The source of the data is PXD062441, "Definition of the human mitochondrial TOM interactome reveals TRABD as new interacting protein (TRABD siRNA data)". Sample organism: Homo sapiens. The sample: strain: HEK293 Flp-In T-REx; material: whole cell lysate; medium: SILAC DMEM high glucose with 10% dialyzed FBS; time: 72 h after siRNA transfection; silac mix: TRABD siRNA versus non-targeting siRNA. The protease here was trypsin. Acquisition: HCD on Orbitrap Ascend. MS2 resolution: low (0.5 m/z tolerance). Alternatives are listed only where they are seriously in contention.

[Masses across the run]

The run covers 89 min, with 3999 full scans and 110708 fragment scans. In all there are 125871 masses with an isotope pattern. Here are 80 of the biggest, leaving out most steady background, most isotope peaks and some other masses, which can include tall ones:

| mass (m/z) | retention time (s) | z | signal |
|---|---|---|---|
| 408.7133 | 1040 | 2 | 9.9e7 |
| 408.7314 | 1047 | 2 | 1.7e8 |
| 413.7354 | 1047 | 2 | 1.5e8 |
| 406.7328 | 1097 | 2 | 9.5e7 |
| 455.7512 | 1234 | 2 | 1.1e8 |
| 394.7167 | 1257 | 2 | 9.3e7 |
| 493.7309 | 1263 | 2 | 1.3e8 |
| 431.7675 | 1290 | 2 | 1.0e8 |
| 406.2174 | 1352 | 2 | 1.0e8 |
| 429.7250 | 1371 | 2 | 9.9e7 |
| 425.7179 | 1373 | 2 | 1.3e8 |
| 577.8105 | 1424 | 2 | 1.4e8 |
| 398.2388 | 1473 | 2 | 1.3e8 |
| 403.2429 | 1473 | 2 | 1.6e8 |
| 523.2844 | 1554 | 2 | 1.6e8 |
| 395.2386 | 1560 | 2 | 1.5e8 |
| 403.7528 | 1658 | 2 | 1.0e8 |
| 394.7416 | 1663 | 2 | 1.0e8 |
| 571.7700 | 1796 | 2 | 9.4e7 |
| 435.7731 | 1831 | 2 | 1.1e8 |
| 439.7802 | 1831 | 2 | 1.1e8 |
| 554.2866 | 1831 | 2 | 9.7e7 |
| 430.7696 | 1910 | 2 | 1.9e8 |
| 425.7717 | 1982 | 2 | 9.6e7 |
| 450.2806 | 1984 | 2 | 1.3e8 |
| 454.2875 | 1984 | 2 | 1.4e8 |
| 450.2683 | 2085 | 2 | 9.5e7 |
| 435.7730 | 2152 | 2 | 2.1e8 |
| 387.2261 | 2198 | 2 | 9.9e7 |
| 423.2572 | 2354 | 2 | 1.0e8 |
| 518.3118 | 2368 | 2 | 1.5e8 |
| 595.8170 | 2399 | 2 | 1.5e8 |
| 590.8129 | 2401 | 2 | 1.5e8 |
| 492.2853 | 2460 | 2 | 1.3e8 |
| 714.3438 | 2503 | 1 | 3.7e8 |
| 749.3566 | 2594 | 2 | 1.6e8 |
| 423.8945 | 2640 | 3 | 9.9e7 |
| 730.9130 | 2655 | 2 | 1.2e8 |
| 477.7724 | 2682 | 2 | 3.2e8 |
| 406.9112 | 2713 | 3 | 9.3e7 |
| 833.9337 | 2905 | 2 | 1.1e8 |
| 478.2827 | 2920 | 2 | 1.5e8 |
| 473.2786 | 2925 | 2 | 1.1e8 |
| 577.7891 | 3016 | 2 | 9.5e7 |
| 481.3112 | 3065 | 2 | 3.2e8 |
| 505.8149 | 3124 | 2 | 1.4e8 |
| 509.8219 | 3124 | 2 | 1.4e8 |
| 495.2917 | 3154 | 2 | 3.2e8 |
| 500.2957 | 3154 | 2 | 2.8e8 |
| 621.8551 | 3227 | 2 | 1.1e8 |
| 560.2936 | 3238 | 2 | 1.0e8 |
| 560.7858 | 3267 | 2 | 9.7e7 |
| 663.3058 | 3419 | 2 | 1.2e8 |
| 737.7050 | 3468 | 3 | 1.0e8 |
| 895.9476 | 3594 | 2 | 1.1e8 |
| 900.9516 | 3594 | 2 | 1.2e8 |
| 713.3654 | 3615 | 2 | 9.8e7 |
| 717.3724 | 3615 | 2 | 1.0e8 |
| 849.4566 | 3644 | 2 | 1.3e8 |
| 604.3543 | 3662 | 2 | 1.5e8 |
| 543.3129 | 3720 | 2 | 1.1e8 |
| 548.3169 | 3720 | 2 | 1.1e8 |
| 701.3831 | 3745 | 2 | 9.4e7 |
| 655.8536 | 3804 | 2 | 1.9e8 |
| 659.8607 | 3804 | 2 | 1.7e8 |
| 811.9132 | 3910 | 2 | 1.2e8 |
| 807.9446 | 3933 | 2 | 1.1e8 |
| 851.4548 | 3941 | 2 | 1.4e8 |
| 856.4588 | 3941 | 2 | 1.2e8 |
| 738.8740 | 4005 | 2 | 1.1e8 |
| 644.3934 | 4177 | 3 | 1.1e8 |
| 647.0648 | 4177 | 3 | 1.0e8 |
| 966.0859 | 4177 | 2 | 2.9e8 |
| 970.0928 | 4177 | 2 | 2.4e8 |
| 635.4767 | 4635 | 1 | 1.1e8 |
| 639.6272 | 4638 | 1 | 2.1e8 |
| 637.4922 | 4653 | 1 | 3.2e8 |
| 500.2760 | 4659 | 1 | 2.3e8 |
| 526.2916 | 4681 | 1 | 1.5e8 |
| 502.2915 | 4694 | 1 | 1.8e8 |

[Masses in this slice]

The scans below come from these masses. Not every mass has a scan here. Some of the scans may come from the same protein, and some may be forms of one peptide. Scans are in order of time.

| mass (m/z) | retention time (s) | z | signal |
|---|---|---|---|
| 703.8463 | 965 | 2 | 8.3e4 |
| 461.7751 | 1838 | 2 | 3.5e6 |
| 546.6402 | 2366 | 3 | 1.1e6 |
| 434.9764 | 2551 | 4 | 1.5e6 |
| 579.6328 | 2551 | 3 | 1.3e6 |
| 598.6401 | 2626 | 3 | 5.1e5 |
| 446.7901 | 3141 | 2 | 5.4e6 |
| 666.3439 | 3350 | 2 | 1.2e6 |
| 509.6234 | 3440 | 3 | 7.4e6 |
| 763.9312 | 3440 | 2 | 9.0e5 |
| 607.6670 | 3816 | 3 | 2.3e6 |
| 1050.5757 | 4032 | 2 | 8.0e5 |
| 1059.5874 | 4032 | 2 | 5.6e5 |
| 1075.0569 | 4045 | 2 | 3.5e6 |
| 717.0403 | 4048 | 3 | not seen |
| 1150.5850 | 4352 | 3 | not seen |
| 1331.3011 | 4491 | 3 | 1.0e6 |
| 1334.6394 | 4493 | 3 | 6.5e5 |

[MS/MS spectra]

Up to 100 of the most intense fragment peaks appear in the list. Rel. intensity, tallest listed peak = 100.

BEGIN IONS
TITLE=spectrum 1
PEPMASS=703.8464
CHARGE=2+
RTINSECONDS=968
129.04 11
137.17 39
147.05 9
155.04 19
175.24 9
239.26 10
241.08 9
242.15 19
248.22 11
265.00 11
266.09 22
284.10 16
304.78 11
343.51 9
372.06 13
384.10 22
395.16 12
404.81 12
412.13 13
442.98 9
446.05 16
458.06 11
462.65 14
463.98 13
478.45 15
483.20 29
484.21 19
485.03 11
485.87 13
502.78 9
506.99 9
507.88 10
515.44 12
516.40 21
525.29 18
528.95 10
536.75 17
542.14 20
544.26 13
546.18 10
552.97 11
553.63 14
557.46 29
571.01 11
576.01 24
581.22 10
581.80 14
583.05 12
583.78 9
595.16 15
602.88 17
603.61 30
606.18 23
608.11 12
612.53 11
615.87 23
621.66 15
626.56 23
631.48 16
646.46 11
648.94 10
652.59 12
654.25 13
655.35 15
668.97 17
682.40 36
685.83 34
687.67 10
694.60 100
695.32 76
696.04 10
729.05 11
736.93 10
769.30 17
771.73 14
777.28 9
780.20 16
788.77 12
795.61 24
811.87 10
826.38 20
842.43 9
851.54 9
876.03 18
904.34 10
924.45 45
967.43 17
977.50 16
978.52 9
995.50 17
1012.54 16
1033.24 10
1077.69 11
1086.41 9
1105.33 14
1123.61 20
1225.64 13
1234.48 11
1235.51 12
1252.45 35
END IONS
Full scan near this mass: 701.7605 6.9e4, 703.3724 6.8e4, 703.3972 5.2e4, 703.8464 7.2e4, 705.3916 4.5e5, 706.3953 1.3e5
Ion assignments: y1 155.04; y2 284.10; y3 412.13; y4 483.20; b5 682.40; b7 924.45; b8 995.50; b9 1123.61; b10 1252.45; y1-H2O 137.17; b8-H2O 977.50; b10-H2O 1234.48; b10-NH3 1235.51; a4 525.29; prec-H2O++ 694.60; b8-H2O isotope 978.52
Peptide: QR[+10.0083]EEEIEAQEK[+8.0142]
Conf.: 0.98
Source protein: DnaJ homolog subfamily C member 8 (DNAJC8, O75937)

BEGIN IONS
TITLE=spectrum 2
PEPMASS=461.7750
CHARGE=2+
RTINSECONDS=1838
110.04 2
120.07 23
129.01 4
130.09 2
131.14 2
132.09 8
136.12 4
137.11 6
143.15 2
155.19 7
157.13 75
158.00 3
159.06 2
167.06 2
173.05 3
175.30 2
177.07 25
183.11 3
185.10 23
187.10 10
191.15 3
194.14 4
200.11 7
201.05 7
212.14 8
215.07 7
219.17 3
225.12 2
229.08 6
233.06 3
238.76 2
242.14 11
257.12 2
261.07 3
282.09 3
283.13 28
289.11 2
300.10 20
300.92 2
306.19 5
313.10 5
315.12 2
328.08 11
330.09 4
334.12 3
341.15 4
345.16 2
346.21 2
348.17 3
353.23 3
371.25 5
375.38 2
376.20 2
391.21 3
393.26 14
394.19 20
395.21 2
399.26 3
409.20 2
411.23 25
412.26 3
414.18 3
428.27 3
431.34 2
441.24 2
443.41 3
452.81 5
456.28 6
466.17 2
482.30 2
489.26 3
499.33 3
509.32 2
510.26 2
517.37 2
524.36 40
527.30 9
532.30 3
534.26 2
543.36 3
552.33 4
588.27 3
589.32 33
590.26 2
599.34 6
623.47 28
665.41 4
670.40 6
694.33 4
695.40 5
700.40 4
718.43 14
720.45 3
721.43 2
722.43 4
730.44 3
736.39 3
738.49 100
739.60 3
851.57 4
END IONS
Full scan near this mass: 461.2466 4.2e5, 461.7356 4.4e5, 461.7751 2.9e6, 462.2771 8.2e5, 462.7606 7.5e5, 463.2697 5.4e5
Ion assignments: y1 155.19; y2 212.14; y3 283.13; y4 411.23; y5 524.36; y6 623.47; y7 738.49; y8 851.57; b2 185.10; b3 300.10; b4 399.26; y1-H2O 137.11; y2-H2O 194.14; y4-H2O 393.26; y4-NH3 394.19; y7-H2O 720.45; b3-H2O 282.09; b7-NH3 694.33; a2 157.13; y4-NH3 isotope 395.21; y4 isotope 412.26; y7 isotope 739.60
Peptide: ALDVIQAGK[+8.0142]
Conf.: 0.99
Source protein: DnaJ homolog subfamily C member 8 (DNAJC8, O75937)

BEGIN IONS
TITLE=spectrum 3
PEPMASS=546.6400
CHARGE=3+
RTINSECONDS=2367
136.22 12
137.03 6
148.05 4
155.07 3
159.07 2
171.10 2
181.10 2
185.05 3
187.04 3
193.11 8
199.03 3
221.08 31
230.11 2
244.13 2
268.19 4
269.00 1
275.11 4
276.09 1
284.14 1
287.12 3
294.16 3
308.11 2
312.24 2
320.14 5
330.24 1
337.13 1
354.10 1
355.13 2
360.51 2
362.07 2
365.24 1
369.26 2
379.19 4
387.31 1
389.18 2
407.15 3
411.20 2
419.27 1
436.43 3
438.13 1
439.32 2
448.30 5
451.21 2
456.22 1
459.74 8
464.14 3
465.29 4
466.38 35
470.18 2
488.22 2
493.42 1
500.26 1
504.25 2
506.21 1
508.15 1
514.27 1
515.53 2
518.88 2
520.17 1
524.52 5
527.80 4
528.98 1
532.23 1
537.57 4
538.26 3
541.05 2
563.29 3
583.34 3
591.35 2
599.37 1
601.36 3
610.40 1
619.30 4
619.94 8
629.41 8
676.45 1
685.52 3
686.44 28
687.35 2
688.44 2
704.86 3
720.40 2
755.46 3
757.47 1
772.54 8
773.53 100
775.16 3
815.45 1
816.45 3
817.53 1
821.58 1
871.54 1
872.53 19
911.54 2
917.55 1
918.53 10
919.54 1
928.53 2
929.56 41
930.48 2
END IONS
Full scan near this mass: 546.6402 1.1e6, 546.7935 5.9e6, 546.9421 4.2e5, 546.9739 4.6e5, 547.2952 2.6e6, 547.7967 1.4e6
Ion assignments: y1 185.05; y5 583.34; y9++ 527.80; y10++ 563.29; y11++ 619.94; b2 230.11; b3 287.12; y8 or b9 918.53
Peptide: DNGLLAK[+8.0142]PTHGDIIR[+10.0083]
Conf.: 0.60
Source protein: Ornithine aminotransferase, mitochondrial (OAT, P04181), if the peptide is right

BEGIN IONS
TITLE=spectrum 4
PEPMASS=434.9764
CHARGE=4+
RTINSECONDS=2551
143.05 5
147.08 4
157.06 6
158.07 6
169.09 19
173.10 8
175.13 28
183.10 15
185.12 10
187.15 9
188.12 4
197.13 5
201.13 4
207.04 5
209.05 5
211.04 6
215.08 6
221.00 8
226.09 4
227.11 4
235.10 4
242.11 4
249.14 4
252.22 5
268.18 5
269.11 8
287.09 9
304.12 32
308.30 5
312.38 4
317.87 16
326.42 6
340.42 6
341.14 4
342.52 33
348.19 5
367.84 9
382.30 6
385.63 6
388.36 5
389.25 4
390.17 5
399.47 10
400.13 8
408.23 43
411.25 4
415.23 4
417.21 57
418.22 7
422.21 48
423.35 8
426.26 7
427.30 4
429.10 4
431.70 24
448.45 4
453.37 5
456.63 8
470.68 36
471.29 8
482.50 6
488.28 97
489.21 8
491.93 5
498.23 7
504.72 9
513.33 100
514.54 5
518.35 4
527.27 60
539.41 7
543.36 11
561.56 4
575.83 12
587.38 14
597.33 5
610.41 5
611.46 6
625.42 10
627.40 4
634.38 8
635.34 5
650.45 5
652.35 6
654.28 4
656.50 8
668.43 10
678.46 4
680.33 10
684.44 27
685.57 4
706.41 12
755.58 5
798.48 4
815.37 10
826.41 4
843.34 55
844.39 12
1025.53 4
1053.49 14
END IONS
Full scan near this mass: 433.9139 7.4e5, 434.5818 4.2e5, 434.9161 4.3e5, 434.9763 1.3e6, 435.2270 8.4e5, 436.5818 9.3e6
Ion assignments: y1 175.13; y2 304.12; y3 417.21; y4 488.28; y5 587.38; y6 684.44; y7++ 399.47; b2 221.00; b4 429.10; b5 543.36; b6 706.41; b7 843.34; b7++ 422.21; b8++ 470.68; b9 1053.49; b9++ 527.27; b10++ 575.83; b11++ 625.42; y2-NH3 287.09; y3-NH3 400.13; y3 isotope 418.22; y4 isotope 489.21; y6 isotope 685.57; b7 isotope 844.39
Peptide: YGAHNYHPLPVALER
Conf.: 0.99
Source protein: Ornithine aminotransferase, mitochondrial (OAT, P04181)

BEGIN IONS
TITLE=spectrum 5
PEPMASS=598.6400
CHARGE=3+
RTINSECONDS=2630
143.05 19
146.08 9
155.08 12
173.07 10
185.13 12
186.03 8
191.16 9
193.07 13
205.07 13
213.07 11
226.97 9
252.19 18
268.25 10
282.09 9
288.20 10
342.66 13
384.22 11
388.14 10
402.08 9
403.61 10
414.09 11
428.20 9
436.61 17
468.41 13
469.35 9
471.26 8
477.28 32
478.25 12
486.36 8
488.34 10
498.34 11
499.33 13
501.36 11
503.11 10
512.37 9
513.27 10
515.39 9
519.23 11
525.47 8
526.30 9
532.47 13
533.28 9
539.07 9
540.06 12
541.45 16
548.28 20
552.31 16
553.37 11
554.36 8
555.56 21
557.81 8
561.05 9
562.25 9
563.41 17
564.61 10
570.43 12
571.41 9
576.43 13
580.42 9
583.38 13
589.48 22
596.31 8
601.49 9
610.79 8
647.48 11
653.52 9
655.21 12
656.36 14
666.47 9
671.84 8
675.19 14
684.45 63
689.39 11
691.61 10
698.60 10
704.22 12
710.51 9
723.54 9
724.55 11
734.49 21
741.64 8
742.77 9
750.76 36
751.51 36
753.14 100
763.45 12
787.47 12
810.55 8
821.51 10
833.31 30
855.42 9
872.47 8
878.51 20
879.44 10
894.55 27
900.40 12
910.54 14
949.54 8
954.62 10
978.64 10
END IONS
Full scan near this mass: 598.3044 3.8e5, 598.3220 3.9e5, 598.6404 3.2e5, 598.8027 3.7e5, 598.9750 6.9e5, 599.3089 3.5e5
Relative to scan 4, this peptide measures about 57.02 Da heavier. Recurring here: that scan's y4 and y6. Moved by the same mass, divided by the ion's charge: that scan's b6 to 763.45, b7 to 900.40, b8++ to 499.33.
Ion assignments: y4 488.34; y6 684.45; y8 894.55; y12++ 723.54; y14++ 787.47; b6 763.45; b7 900.40; b8++ 499.33; b12++ 689.39; b14++ 810.55; a1 193.07
Peptide: [+57.0215]-YGAHNYHPLPVALER
Conf.: 0.65
Alternative assignments: YGAH[+57.0215]NYHPLPVALER (0.05)
The doubt is over which residue is modified.
Source protein: Ornithine aminotransferase, mitochondrial (OAT, P04181), if the peptide is right

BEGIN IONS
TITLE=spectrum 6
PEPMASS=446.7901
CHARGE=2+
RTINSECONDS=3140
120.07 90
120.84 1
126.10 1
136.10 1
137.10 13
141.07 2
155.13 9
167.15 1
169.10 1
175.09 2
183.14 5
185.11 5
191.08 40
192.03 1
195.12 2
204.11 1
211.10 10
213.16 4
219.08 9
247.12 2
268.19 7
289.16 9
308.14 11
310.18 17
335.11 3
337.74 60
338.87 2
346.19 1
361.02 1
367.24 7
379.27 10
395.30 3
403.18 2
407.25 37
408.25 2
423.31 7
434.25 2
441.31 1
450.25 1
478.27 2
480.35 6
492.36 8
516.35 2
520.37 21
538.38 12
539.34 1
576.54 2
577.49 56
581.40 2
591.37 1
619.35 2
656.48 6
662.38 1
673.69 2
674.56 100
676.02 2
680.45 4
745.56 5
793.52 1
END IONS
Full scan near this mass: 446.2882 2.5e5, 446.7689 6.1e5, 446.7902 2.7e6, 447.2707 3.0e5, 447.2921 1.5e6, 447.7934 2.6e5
Ion assignments: y1 155.13; y2 268.19; y3 367.24; y4 480.35; y5 577.49; y5++ 289.16; y6 674.56; y6++ 337.74; y7 745.56; b2 219.08; y1-H2O 137.10; y6-H2O 656.48; b4-H2O 395.30; a2 191.08
Peptide: FAPPLVIK[+8.0142]
Conf.: 0.99
Source protein: Ornithine aminotransferase, mitochondrial (OAT, P04181)

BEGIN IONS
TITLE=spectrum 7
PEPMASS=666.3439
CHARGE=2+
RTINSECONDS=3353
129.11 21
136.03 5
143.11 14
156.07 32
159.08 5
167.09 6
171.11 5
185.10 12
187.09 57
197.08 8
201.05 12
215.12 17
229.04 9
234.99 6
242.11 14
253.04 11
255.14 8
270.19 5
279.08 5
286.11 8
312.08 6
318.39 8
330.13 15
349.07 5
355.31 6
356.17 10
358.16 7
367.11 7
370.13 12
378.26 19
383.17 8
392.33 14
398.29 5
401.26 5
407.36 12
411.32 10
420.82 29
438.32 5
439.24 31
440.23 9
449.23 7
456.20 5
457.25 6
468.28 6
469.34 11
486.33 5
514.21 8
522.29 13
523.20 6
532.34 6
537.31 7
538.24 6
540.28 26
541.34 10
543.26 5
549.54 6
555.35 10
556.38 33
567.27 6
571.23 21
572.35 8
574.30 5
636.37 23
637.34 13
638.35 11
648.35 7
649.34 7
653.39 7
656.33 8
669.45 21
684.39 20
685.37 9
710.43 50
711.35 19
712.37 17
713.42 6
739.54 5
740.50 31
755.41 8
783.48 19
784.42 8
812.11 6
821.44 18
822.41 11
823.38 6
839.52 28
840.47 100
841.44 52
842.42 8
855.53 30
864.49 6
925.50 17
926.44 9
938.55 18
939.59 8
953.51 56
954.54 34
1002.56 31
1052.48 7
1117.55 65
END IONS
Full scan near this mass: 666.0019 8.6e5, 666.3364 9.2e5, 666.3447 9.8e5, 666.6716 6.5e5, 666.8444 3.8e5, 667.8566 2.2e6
Ion assignments: y1 185.10; y3 370.13; y4 469.34; y5 556.38; y6 669.45; y7 740.50; y8 855.53; y9 1002.56; y10 1117.55; b2 215.12; b3 330.13; y1-H2O 167.09; b5-H2O 574.30; a2 187.09; a4 449.23
Peptide: TLDFDALSVGQR[+10.0083]
Conf.: 0.99
Source protein: Isoform LCRMP-4 of Dihydropyrimidinase-related protein 3 (DPYSL3, Q14195-2)

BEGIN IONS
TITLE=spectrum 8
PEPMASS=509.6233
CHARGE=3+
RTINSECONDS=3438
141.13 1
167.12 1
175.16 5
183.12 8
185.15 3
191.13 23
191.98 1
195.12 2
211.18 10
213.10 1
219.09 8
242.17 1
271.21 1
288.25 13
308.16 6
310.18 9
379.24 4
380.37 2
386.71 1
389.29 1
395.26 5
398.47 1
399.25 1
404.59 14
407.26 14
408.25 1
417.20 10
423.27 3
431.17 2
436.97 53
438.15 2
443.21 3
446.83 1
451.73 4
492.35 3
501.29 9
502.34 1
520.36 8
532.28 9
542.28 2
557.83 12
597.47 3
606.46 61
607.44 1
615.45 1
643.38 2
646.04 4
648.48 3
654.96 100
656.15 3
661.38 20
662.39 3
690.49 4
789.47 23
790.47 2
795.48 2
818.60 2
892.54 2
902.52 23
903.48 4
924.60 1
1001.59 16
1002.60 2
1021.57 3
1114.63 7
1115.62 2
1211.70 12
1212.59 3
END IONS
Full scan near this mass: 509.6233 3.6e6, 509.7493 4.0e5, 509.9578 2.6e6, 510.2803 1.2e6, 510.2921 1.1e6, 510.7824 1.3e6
Relative to scan 6, the neutral mass is about 634.28 Da heavier. The peaks in common include that scan's b2. Moved by the same mass: that scan's y1 to 789.47 (y6 here), y2 to 902.52 (y7 here), y3 to 1001.59 (y8 here), y4 to 1114.63 (y9 here), y5 to 1211.70 (y10 here).
Ion assignments: y1 175.16; y2 288.25; y3 417.20; y4 532.28; y5 661.38; y6 789.47; y7 902.52; y7++ 451.73; y8 1001.59; y8++ 501.29; y9 1114.63; y9++ 557.83; y10 1211.70; y10++ 606.46; y10+++ 404.59; y11++ 654.96; y11+++ 436.97; y12++ 690.49; b2 219.09; y8-H2O++ 492.35; y11-H2O++ 646.04; a2 191.13; y5 isotope 662.39; y6 isotope 790.47; y7 isotope 903.48; y8 isotope 1002.60; y9 isotope 1115.62; y10 isotope 1212.59
Peptide: FAPPLVIKEDELR
Conf.: 0.99
Source protein: Ornithine aminotransferase, mitochondrial (OAT, P04181)

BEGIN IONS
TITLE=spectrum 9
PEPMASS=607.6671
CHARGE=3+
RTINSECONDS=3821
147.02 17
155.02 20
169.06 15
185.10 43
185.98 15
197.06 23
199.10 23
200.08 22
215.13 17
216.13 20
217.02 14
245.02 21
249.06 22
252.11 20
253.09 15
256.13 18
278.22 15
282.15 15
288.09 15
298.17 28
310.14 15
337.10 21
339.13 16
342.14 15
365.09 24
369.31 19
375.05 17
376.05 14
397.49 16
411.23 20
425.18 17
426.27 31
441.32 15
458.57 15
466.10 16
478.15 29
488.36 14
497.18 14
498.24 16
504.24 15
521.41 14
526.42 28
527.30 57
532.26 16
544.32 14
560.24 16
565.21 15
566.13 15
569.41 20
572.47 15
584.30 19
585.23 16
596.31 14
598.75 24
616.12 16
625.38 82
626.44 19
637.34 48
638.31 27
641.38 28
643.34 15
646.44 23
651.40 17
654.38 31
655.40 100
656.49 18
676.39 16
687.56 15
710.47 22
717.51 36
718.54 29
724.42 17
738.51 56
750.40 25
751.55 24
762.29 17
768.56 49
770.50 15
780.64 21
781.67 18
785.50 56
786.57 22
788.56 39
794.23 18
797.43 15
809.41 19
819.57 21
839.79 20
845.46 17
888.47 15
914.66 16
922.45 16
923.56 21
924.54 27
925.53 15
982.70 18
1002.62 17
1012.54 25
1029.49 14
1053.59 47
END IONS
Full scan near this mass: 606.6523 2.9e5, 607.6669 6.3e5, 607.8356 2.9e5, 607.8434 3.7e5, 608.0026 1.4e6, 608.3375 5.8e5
Ion assignments: y1 185.10; y2 256.13; y3 369.31; y4 426.27; y5 527.30; y6 655.40; y7 768.56; y9 1012.54; y11++ 598.75; b5 625.38; b6 738.51; b7 809.41; b8 924.54; b9 1053.59; y6-H2O 637.34; b5 isotope 626.44; y6 isotope 656.49; b8 isotope 925.53
Peptide: HQVLFIADEIQTGLAR[+10.0083]
Conf.: 0.99
Source protein: Ornithine aminotransferase, mitochondrial (OAT, P04181)

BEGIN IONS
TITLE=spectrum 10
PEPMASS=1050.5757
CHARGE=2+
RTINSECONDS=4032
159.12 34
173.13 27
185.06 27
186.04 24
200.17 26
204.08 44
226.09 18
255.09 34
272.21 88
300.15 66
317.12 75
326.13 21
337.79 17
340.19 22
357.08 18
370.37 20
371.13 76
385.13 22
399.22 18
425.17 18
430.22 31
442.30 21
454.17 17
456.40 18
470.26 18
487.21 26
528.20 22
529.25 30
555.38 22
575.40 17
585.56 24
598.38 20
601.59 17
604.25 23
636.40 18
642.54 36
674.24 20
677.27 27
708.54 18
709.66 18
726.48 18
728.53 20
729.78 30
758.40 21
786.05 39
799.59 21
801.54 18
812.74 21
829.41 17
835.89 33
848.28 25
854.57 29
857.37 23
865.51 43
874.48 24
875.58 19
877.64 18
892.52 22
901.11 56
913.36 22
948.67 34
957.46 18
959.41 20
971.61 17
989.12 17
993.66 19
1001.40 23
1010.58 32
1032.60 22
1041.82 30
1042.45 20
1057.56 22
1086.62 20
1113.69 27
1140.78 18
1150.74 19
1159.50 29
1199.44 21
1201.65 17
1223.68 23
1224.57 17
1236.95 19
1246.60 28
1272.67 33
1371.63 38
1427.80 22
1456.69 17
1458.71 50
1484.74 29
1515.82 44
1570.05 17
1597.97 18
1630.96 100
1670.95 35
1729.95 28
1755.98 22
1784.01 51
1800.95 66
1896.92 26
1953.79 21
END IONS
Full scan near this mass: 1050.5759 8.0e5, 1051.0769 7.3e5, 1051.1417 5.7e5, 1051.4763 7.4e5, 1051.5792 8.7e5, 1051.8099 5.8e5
Ion assignments: y2 204.08; y3 317.12; y4 430.22; y5 529.25; y6 642.54; y8 854.57; y9 1010.58; y10++ 555.38; y11 1223.68; y13 1515.82; y13++ 758.40; y14 1630.96; y15 1729.95; y15++ 865.51; y16 1800.95; y16++ 901.11; y17++ 957.46; b2 300.15; b3 371.13; b4 470.26; b10 1246.60; b12 1458.71; b12++ 729.78; b14 1670.95; b14++ 835.89; b15 1784.01; b16 1896.92; a2 272.21; a4 442.30; prec-H2O++ 1041.82; y11 isotope 1224.57
Peptide: WLAVDYENVRPDIVLLGK
Conf.: 0.99
Source protein: Ornithine aminotransferase, mitochondrial (OAT, P04181)

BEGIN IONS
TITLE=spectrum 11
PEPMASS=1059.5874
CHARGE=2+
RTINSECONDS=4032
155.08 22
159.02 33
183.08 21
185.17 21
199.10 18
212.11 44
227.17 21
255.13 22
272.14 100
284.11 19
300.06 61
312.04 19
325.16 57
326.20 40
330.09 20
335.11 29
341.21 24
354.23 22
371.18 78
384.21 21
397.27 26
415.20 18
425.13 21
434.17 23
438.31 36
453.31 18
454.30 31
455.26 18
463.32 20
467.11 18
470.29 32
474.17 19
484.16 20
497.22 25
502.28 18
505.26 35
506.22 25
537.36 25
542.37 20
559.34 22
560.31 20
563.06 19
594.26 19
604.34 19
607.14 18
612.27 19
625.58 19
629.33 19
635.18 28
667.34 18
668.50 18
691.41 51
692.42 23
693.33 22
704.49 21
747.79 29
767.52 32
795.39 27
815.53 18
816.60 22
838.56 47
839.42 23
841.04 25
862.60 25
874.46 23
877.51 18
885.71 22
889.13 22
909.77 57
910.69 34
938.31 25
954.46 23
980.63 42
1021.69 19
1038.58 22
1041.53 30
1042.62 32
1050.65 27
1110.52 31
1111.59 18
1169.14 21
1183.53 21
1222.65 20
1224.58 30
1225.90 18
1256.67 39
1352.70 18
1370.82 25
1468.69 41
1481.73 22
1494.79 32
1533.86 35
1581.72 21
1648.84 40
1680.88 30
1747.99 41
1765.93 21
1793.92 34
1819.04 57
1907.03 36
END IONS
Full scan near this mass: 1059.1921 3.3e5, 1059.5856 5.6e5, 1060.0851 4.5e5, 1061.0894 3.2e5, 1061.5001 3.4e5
Compared with scan 10, the neutral mass is about 18.02 Da heavier. The peaks in common include that scan's b2, b3 and b4. Shifted by that mass, divided by the ion's charge: scan 10's y13 to 1533.86, y13++ to 767.52, y14 to 1648.84, y15 to 1747.99, y15++ to 874.46.
Ion assignments: y1 155.08; y2 212.11; y3 325.16; y4 438.31; y5 537.36; y8 862.60; y12 1370.82; y13 1533.86; y13++ 767.52; y14 1648.84; y15 1747.99; y15++ 874.46; y16 1819.04; b2 300.06; b3 371.18; b4 470.29; b7 877.51; b10 1256.67; b12 1468.69; b13 1581.72; b14 1680.88; b14++ 841.04; b15 1793.92; b16 1907.03; a2 272.14; a15 1765.93; prec-H2O++ 1050.65
Peptide: WLAVDYENVR[+10.0083]PDIVLLGK[+8.0142]
Conf.: 0.99
Source protein: Ornithine aminotransferase, mitochondrial (OAT, P04181)

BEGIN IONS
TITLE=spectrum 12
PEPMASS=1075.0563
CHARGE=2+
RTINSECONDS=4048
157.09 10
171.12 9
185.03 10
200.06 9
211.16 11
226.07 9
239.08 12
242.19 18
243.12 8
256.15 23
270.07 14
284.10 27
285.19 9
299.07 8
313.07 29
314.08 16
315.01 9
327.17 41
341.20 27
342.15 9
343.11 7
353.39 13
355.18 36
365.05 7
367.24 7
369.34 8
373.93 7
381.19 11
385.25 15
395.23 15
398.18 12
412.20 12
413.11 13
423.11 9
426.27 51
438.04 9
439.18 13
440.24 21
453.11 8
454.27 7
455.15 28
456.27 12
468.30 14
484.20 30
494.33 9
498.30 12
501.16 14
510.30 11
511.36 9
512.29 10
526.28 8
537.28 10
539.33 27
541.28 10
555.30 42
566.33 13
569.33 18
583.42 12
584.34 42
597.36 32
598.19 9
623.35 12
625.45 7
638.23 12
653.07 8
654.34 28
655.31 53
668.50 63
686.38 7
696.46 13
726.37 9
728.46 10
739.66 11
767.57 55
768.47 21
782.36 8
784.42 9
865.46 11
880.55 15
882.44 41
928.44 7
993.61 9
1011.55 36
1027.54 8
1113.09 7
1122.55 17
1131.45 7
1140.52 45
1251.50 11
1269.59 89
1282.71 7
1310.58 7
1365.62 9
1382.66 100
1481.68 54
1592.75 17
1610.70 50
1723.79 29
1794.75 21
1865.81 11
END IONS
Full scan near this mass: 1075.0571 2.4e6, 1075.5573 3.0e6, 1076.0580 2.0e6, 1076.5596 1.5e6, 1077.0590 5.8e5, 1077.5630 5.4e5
Ion assignments: y2 270.07; y3 341.20; y4 455.15; y5 584.34; y6 655.31; y8 882.44; y9 1011.55; y10 1140.52; y11 1269.59; y12 1382.66; y13 1481.68; y14 1610.70; y15 1723.79; y16 1794.75; y17 1865.81; b2 171.12; b3 284.10; b4 355.18; b5 426.27; b6 539.33; b7 668.50; b8 767.57; b9 880.55; y5-H2O 566.33; y6-NH3 638.23; y8-NH3 865.46; y10-H2O 1122.55; y12-NH3 1365.62; y14-H2O 1592.75; a3 256.15; a4 327.17; a5 398.18
Peptide: VAIAALEVLEEENLAENADK[+8.0142]
Conf.: 0.99
Source protein: Ornithine aminotransferase, mitochondrial (OAT, P04181)

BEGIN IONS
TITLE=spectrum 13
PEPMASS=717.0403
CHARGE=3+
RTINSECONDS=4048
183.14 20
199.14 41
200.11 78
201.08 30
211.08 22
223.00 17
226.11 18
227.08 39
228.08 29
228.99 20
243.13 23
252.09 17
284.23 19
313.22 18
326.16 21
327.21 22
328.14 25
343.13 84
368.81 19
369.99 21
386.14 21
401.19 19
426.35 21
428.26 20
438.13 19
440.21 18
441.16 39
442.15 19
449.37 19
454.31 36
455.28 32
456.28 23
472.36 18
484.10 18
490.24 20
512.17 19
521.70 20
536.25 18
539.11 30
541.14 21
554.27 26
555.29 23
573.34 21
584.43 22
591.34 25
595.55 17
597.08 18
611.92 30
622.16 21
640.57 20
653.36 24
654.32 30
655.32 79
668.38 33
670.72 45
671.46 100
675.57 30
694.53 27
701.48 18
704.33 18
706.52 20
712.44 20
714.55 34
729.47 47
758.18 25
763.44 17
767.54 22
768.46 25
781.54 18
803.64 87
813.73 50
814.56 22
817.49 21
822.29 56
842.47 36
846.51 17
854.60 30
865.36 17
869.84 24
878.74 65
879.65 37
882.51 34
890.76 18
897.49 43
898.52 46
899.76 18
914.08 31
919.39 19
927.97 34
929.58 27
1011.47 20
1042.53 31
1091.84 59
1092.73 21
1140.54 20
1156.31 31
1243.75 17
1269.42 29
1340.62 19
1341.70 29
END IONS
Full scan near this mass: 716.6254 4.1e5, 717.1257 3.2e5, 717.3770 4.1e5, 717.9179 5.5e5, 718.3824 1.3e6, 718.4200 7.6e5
The same neutral mass as scan 12, in a different charge state and at about the same time. The peaks in common include that scan's b7, b8, y5, y6, y8, y9, y10 and y11.
Ion assignments: y5 584.43; y6 655.32; y7 768.46; y8 882.51; y9 1011.47; y10 1140.54; y11 1269.42; b3 284.23; b5 426.35; b7 668.38; b8 767.54
Peptide: VAIAALEVLEEENLAENADK[+8.0142]
Conf.: 0.90
Source protein: Ornithine aminotransferase, mitochondrial (OAT, P04181)

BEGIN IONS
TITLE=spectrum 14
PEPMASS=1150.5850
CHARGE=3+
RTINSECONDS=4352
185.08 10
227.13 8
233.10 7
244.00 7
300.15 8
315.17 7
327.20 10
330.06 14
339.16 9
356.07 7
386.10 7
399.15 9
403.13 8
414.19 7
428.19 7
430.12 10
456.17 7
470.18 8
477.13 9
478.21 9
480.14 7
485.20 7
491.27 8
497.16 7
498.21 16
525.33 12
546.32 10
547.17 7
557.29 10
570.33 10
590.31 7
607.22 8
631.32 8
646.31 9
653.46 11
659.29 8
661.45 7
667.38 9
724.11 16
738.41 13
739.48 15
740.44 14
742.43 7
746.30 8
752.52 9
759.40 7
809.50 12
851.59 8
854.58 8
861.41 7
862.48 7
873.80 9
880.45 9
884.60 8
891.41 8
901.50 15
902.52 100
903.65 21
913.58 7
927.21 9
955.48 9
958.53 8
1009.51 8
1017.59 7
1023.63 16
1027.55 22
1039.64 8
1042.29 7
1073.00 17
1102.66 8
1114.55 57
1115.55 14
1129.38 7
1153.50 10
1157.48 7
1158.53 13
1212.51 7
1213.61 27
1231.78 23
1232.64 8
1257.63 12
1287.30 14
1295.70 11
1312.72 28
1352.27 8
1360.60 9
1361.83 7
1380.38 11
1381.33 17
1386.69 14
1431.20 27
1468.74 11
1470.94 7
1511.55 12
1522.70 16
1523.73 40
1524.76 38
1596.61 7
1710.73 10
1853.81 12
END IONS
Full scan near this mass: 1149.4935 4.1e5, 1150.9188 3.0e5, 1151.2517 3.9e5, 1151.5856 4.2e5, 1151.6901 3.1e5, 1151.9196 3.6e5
Ion assignments: y8 902.52; y9 1017.59; y10 1114.55; y11 1213.61; y12 1312.72; y14 1468.74; b4 428.19; b5 525.33; b7 738.41; b8 809.50; b9 880.45; b10 1027.55; b11 1158.53; b12 1257.63; b13 1386.69; b14++ 742.43; b17++ 891.41; y12-NH3 1295.70; y20-H2O++ 1023.63; b9-H2O 862.48; b10-H2O 1009.51; y1 or b2 185.08; y8 isotope 903.65; y10 isotope 1115.55
Peptide: ALQDPNVAAFMVEPIQGEAGVVVPDPGYLMGVR[+10.0083]
Conf.: 0.99
Source protein: Ornithine aminotransferase, mitochondrial (OAT, P04181)

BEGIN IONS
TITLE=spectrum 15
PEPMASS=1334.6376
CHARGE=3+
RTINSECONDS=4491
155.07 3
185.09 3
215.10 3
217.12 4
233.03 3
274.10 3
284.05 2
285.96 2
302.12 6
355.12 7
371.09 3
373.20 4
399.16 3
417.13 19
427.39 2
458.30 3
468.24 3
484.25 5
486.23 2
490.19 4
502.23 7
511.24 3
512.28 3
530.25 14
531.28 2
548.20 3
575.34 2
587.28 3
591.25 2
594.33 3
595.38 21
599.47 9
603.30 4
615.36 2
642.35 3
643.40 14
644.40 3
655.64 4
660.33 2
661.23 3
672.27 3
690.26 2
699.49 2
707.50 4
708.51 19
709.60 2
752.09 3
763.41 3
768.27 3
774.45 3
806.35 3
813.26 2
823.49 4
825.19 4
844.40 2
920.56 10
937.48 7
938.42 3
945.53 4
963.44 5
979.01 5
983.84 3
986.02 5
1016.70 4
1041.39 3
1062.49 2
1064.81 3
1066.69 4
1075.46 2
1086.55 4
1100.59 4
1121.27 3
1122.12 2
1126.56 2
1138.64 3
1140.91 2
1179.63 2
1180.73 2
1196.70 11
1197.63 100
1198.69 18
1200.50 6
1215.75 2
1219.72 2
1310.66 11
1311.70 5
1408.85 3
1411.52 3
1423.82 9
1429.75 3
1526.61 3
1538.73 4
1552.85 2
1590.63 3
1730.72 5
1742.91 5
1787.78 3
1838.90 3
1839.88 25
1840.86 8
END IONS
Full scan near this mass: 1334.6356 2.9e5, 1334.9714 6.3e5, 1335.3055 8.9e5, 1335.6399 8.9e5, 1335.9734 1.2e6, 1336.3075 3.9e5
Ion assignments: y1 185.09; y5 595.38; y6 708.51; y7 823.49; y8 937.48; y9 1100.59; y10 1197.63; y10++ 599.47; y11 1310.66; y12 1423.82; y13 1538.73; y15 1742.91; y16 1839.88; y16++ 920.56; y17++ 986.02; b2 215.10; b3 302.12; b4 373.20; b5 486.23; b7 660.33; b10 963.44; b15 1526.61; b17 1730.72; b18 1787.78; y10-H2O 1179.63; b5-H2O 468.24; b7-H2O 642.35; b7-NH3 643.40; b10-H2O 945.53; a3 274.10; a5 458.30; b7-NH3 isotope 644.40; y6 isotope 709.60; y8 isotope 938.42; y10 isotope 1198.69; y11 isotope 1311.70; y16 isotope 1840.86
Peptide: TLSAISSSTDPTSYDGFGPFMPGFDIIPYNDLPALER[+10.0083]
Conf.: 0.99
Source protein: Ornithine aminotransferase, mitochondrial (OAT, P04181)

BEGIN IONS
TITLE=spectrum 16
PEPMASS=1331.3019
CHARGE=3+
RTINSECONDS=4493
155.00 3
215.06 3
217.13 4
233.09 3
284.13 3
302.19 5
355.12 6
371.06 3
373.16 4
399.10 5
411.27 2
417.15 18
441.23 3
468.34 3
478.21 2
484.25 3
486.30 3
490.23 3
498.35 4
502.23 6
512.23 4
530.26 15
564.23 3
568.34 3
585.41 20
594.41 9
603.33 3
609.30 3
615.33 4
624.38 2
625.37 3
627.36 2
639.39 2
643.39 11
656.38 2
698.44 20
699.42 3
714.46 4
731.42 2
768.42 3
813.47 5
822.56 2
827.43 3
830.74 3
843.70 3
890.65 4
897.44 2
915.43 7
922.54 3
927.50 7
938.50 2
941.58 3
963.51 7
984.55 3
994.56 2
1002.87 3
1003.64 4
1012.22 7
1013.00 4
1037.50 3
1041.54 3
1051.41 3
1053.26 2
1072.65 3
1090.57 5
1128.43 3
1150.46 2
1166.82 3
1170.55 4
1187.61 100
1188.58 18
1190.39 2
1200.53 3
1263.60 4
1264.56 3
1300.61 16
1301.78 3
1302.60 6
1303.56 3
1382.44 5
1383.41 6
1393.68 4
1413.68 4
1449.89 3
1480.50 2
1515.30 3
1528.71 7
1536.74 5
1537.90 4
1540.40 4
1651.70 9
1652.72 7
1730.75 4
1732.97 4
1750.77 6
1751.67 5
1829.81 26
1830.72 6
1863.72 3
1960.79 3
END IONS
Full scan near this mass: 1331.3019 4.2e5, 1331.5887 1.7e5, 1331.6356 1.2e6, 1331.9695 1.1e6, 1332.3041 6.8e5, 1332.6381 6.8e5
Against scan 15, this peptide measures about 10.01 Da lighter. Recurring here: scan 15's b2, b3, b4, b5, b10 and b17. Shifted by that mass: scan 15's y5 to 585.41, y6 to 698.44, y7 to 813.47, y8 to 927.50, y9 to 1090.57.
Ion assignments: y3 417.15; y5 585.41; y6 698.44; y7 813.47; y8 927.50; y9 1090.57; y10 1187.61; y10++ 594.41; y11 1300.61; y12 1413.68; y13 1528.71; y15 1732.97; y16 1829.81; y27++ 1515.30; b2 215.06; b3 302.19; b4 373.16; b5 486.30; b10 963.51; b17 1730.75; y5-NH3 568.34; y10-NH3 1170.55; b5-H2O 468.34; b7-NH3 643.39; b14-H2O 1393.68; y6 isotope 699.42; y10 isotope 1188.58; y11 isotope 1301.78; y16 isotope 1830.72
Peptide: TLSAISSSTDPTSYDGFGPFMPGFDIIPYNDLPALER
Conf.: 0.99
Source protein: Ornithine aminotransferase, mitochondrial (OAT, P04181)

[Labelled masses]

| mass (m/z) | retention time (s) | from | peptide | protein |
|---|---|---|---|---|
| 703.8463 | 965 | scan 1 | QR[+10.0083]EEEIEAQEK[+8.0142] | DNAJC8 |
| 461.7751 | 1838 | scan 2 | ALDVIQAGK[+8.0142] | DNAJC8 |
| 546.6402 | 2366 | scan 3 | DNGLLAK[+8.0142]PTHGDIIR[+10.0083] (uncertain) | OAT, if the peptide is right |
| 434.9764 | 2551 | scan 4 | YGAHNYHPLPVALER | OAT |
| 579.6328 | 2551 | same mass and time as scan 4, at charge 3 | YGAHNYHPLPVALER | OAT |
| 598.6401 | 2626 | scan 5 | [+57.0215]-YGAHNYHPLPVALER (uncertain) | OAT, if the peptide is right |
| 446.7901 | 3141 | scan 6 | FAPPLVIK[+8.0142] | OAT |
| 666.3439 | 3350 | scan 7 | TLDFDALSVGQR[+10.0083] | DPYSL3 |
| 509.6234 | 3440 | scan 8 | FAPPLVIKEDELR | OAT |
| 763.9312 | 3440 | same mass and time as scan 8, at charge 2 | FAPPLVIKEDELR | OAT |
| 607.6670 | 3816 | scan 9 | HQVLFIADEIQTGLAR[+10.0083] | OAT |
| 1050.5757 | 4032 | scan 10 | WLAVDYENVRPDIVLLGK | OAT |
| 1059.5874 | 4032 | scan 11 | WLAVDYENVR[+10.0083]PDIVLLGK[+8.0142] | OAT |
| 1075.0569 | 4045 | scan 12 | VAIAALEVLEEENLAENADK[+8.0142] | OAT |
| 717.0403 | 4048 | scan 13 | VAIAALEVLEEENLAENADK[+8.0142] | OAT |
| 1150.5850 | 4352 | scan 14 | ALQDPNVAAFMVEPIQGEAGVVVPDPGYLMGVR[+10.0083] | OAT |
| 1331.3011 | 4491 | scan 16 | TLSAISSSTDPTSYDGFGPFMPGFDIIPYNDLPALER | OAT |
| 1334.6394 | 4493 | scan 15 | TLSAISSSTDPTSYDGFGPFMPGFDIIPYNDLPALER[+10.0083] | OAT |

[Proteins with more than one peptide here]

- Scans 1 and 2: 2 peptides of DnaJ homolog subfamily C member 8 (DNAJC8, O75937). These scans cover residues 119-127 and 191-201 of its 253 residues.
- Scans 4, 6, 8, 9, 10, 11, 12, 13, 14, 15 and 16: 8 peptides of Ornithine aminotransferase, mitochondrial (OAT, P04181). These scans cover residues 50-64, 181-250, 256-271, 275-292, 332-351 and 414-426 of its 439 residues. Scans 3 and 5 may belong here too.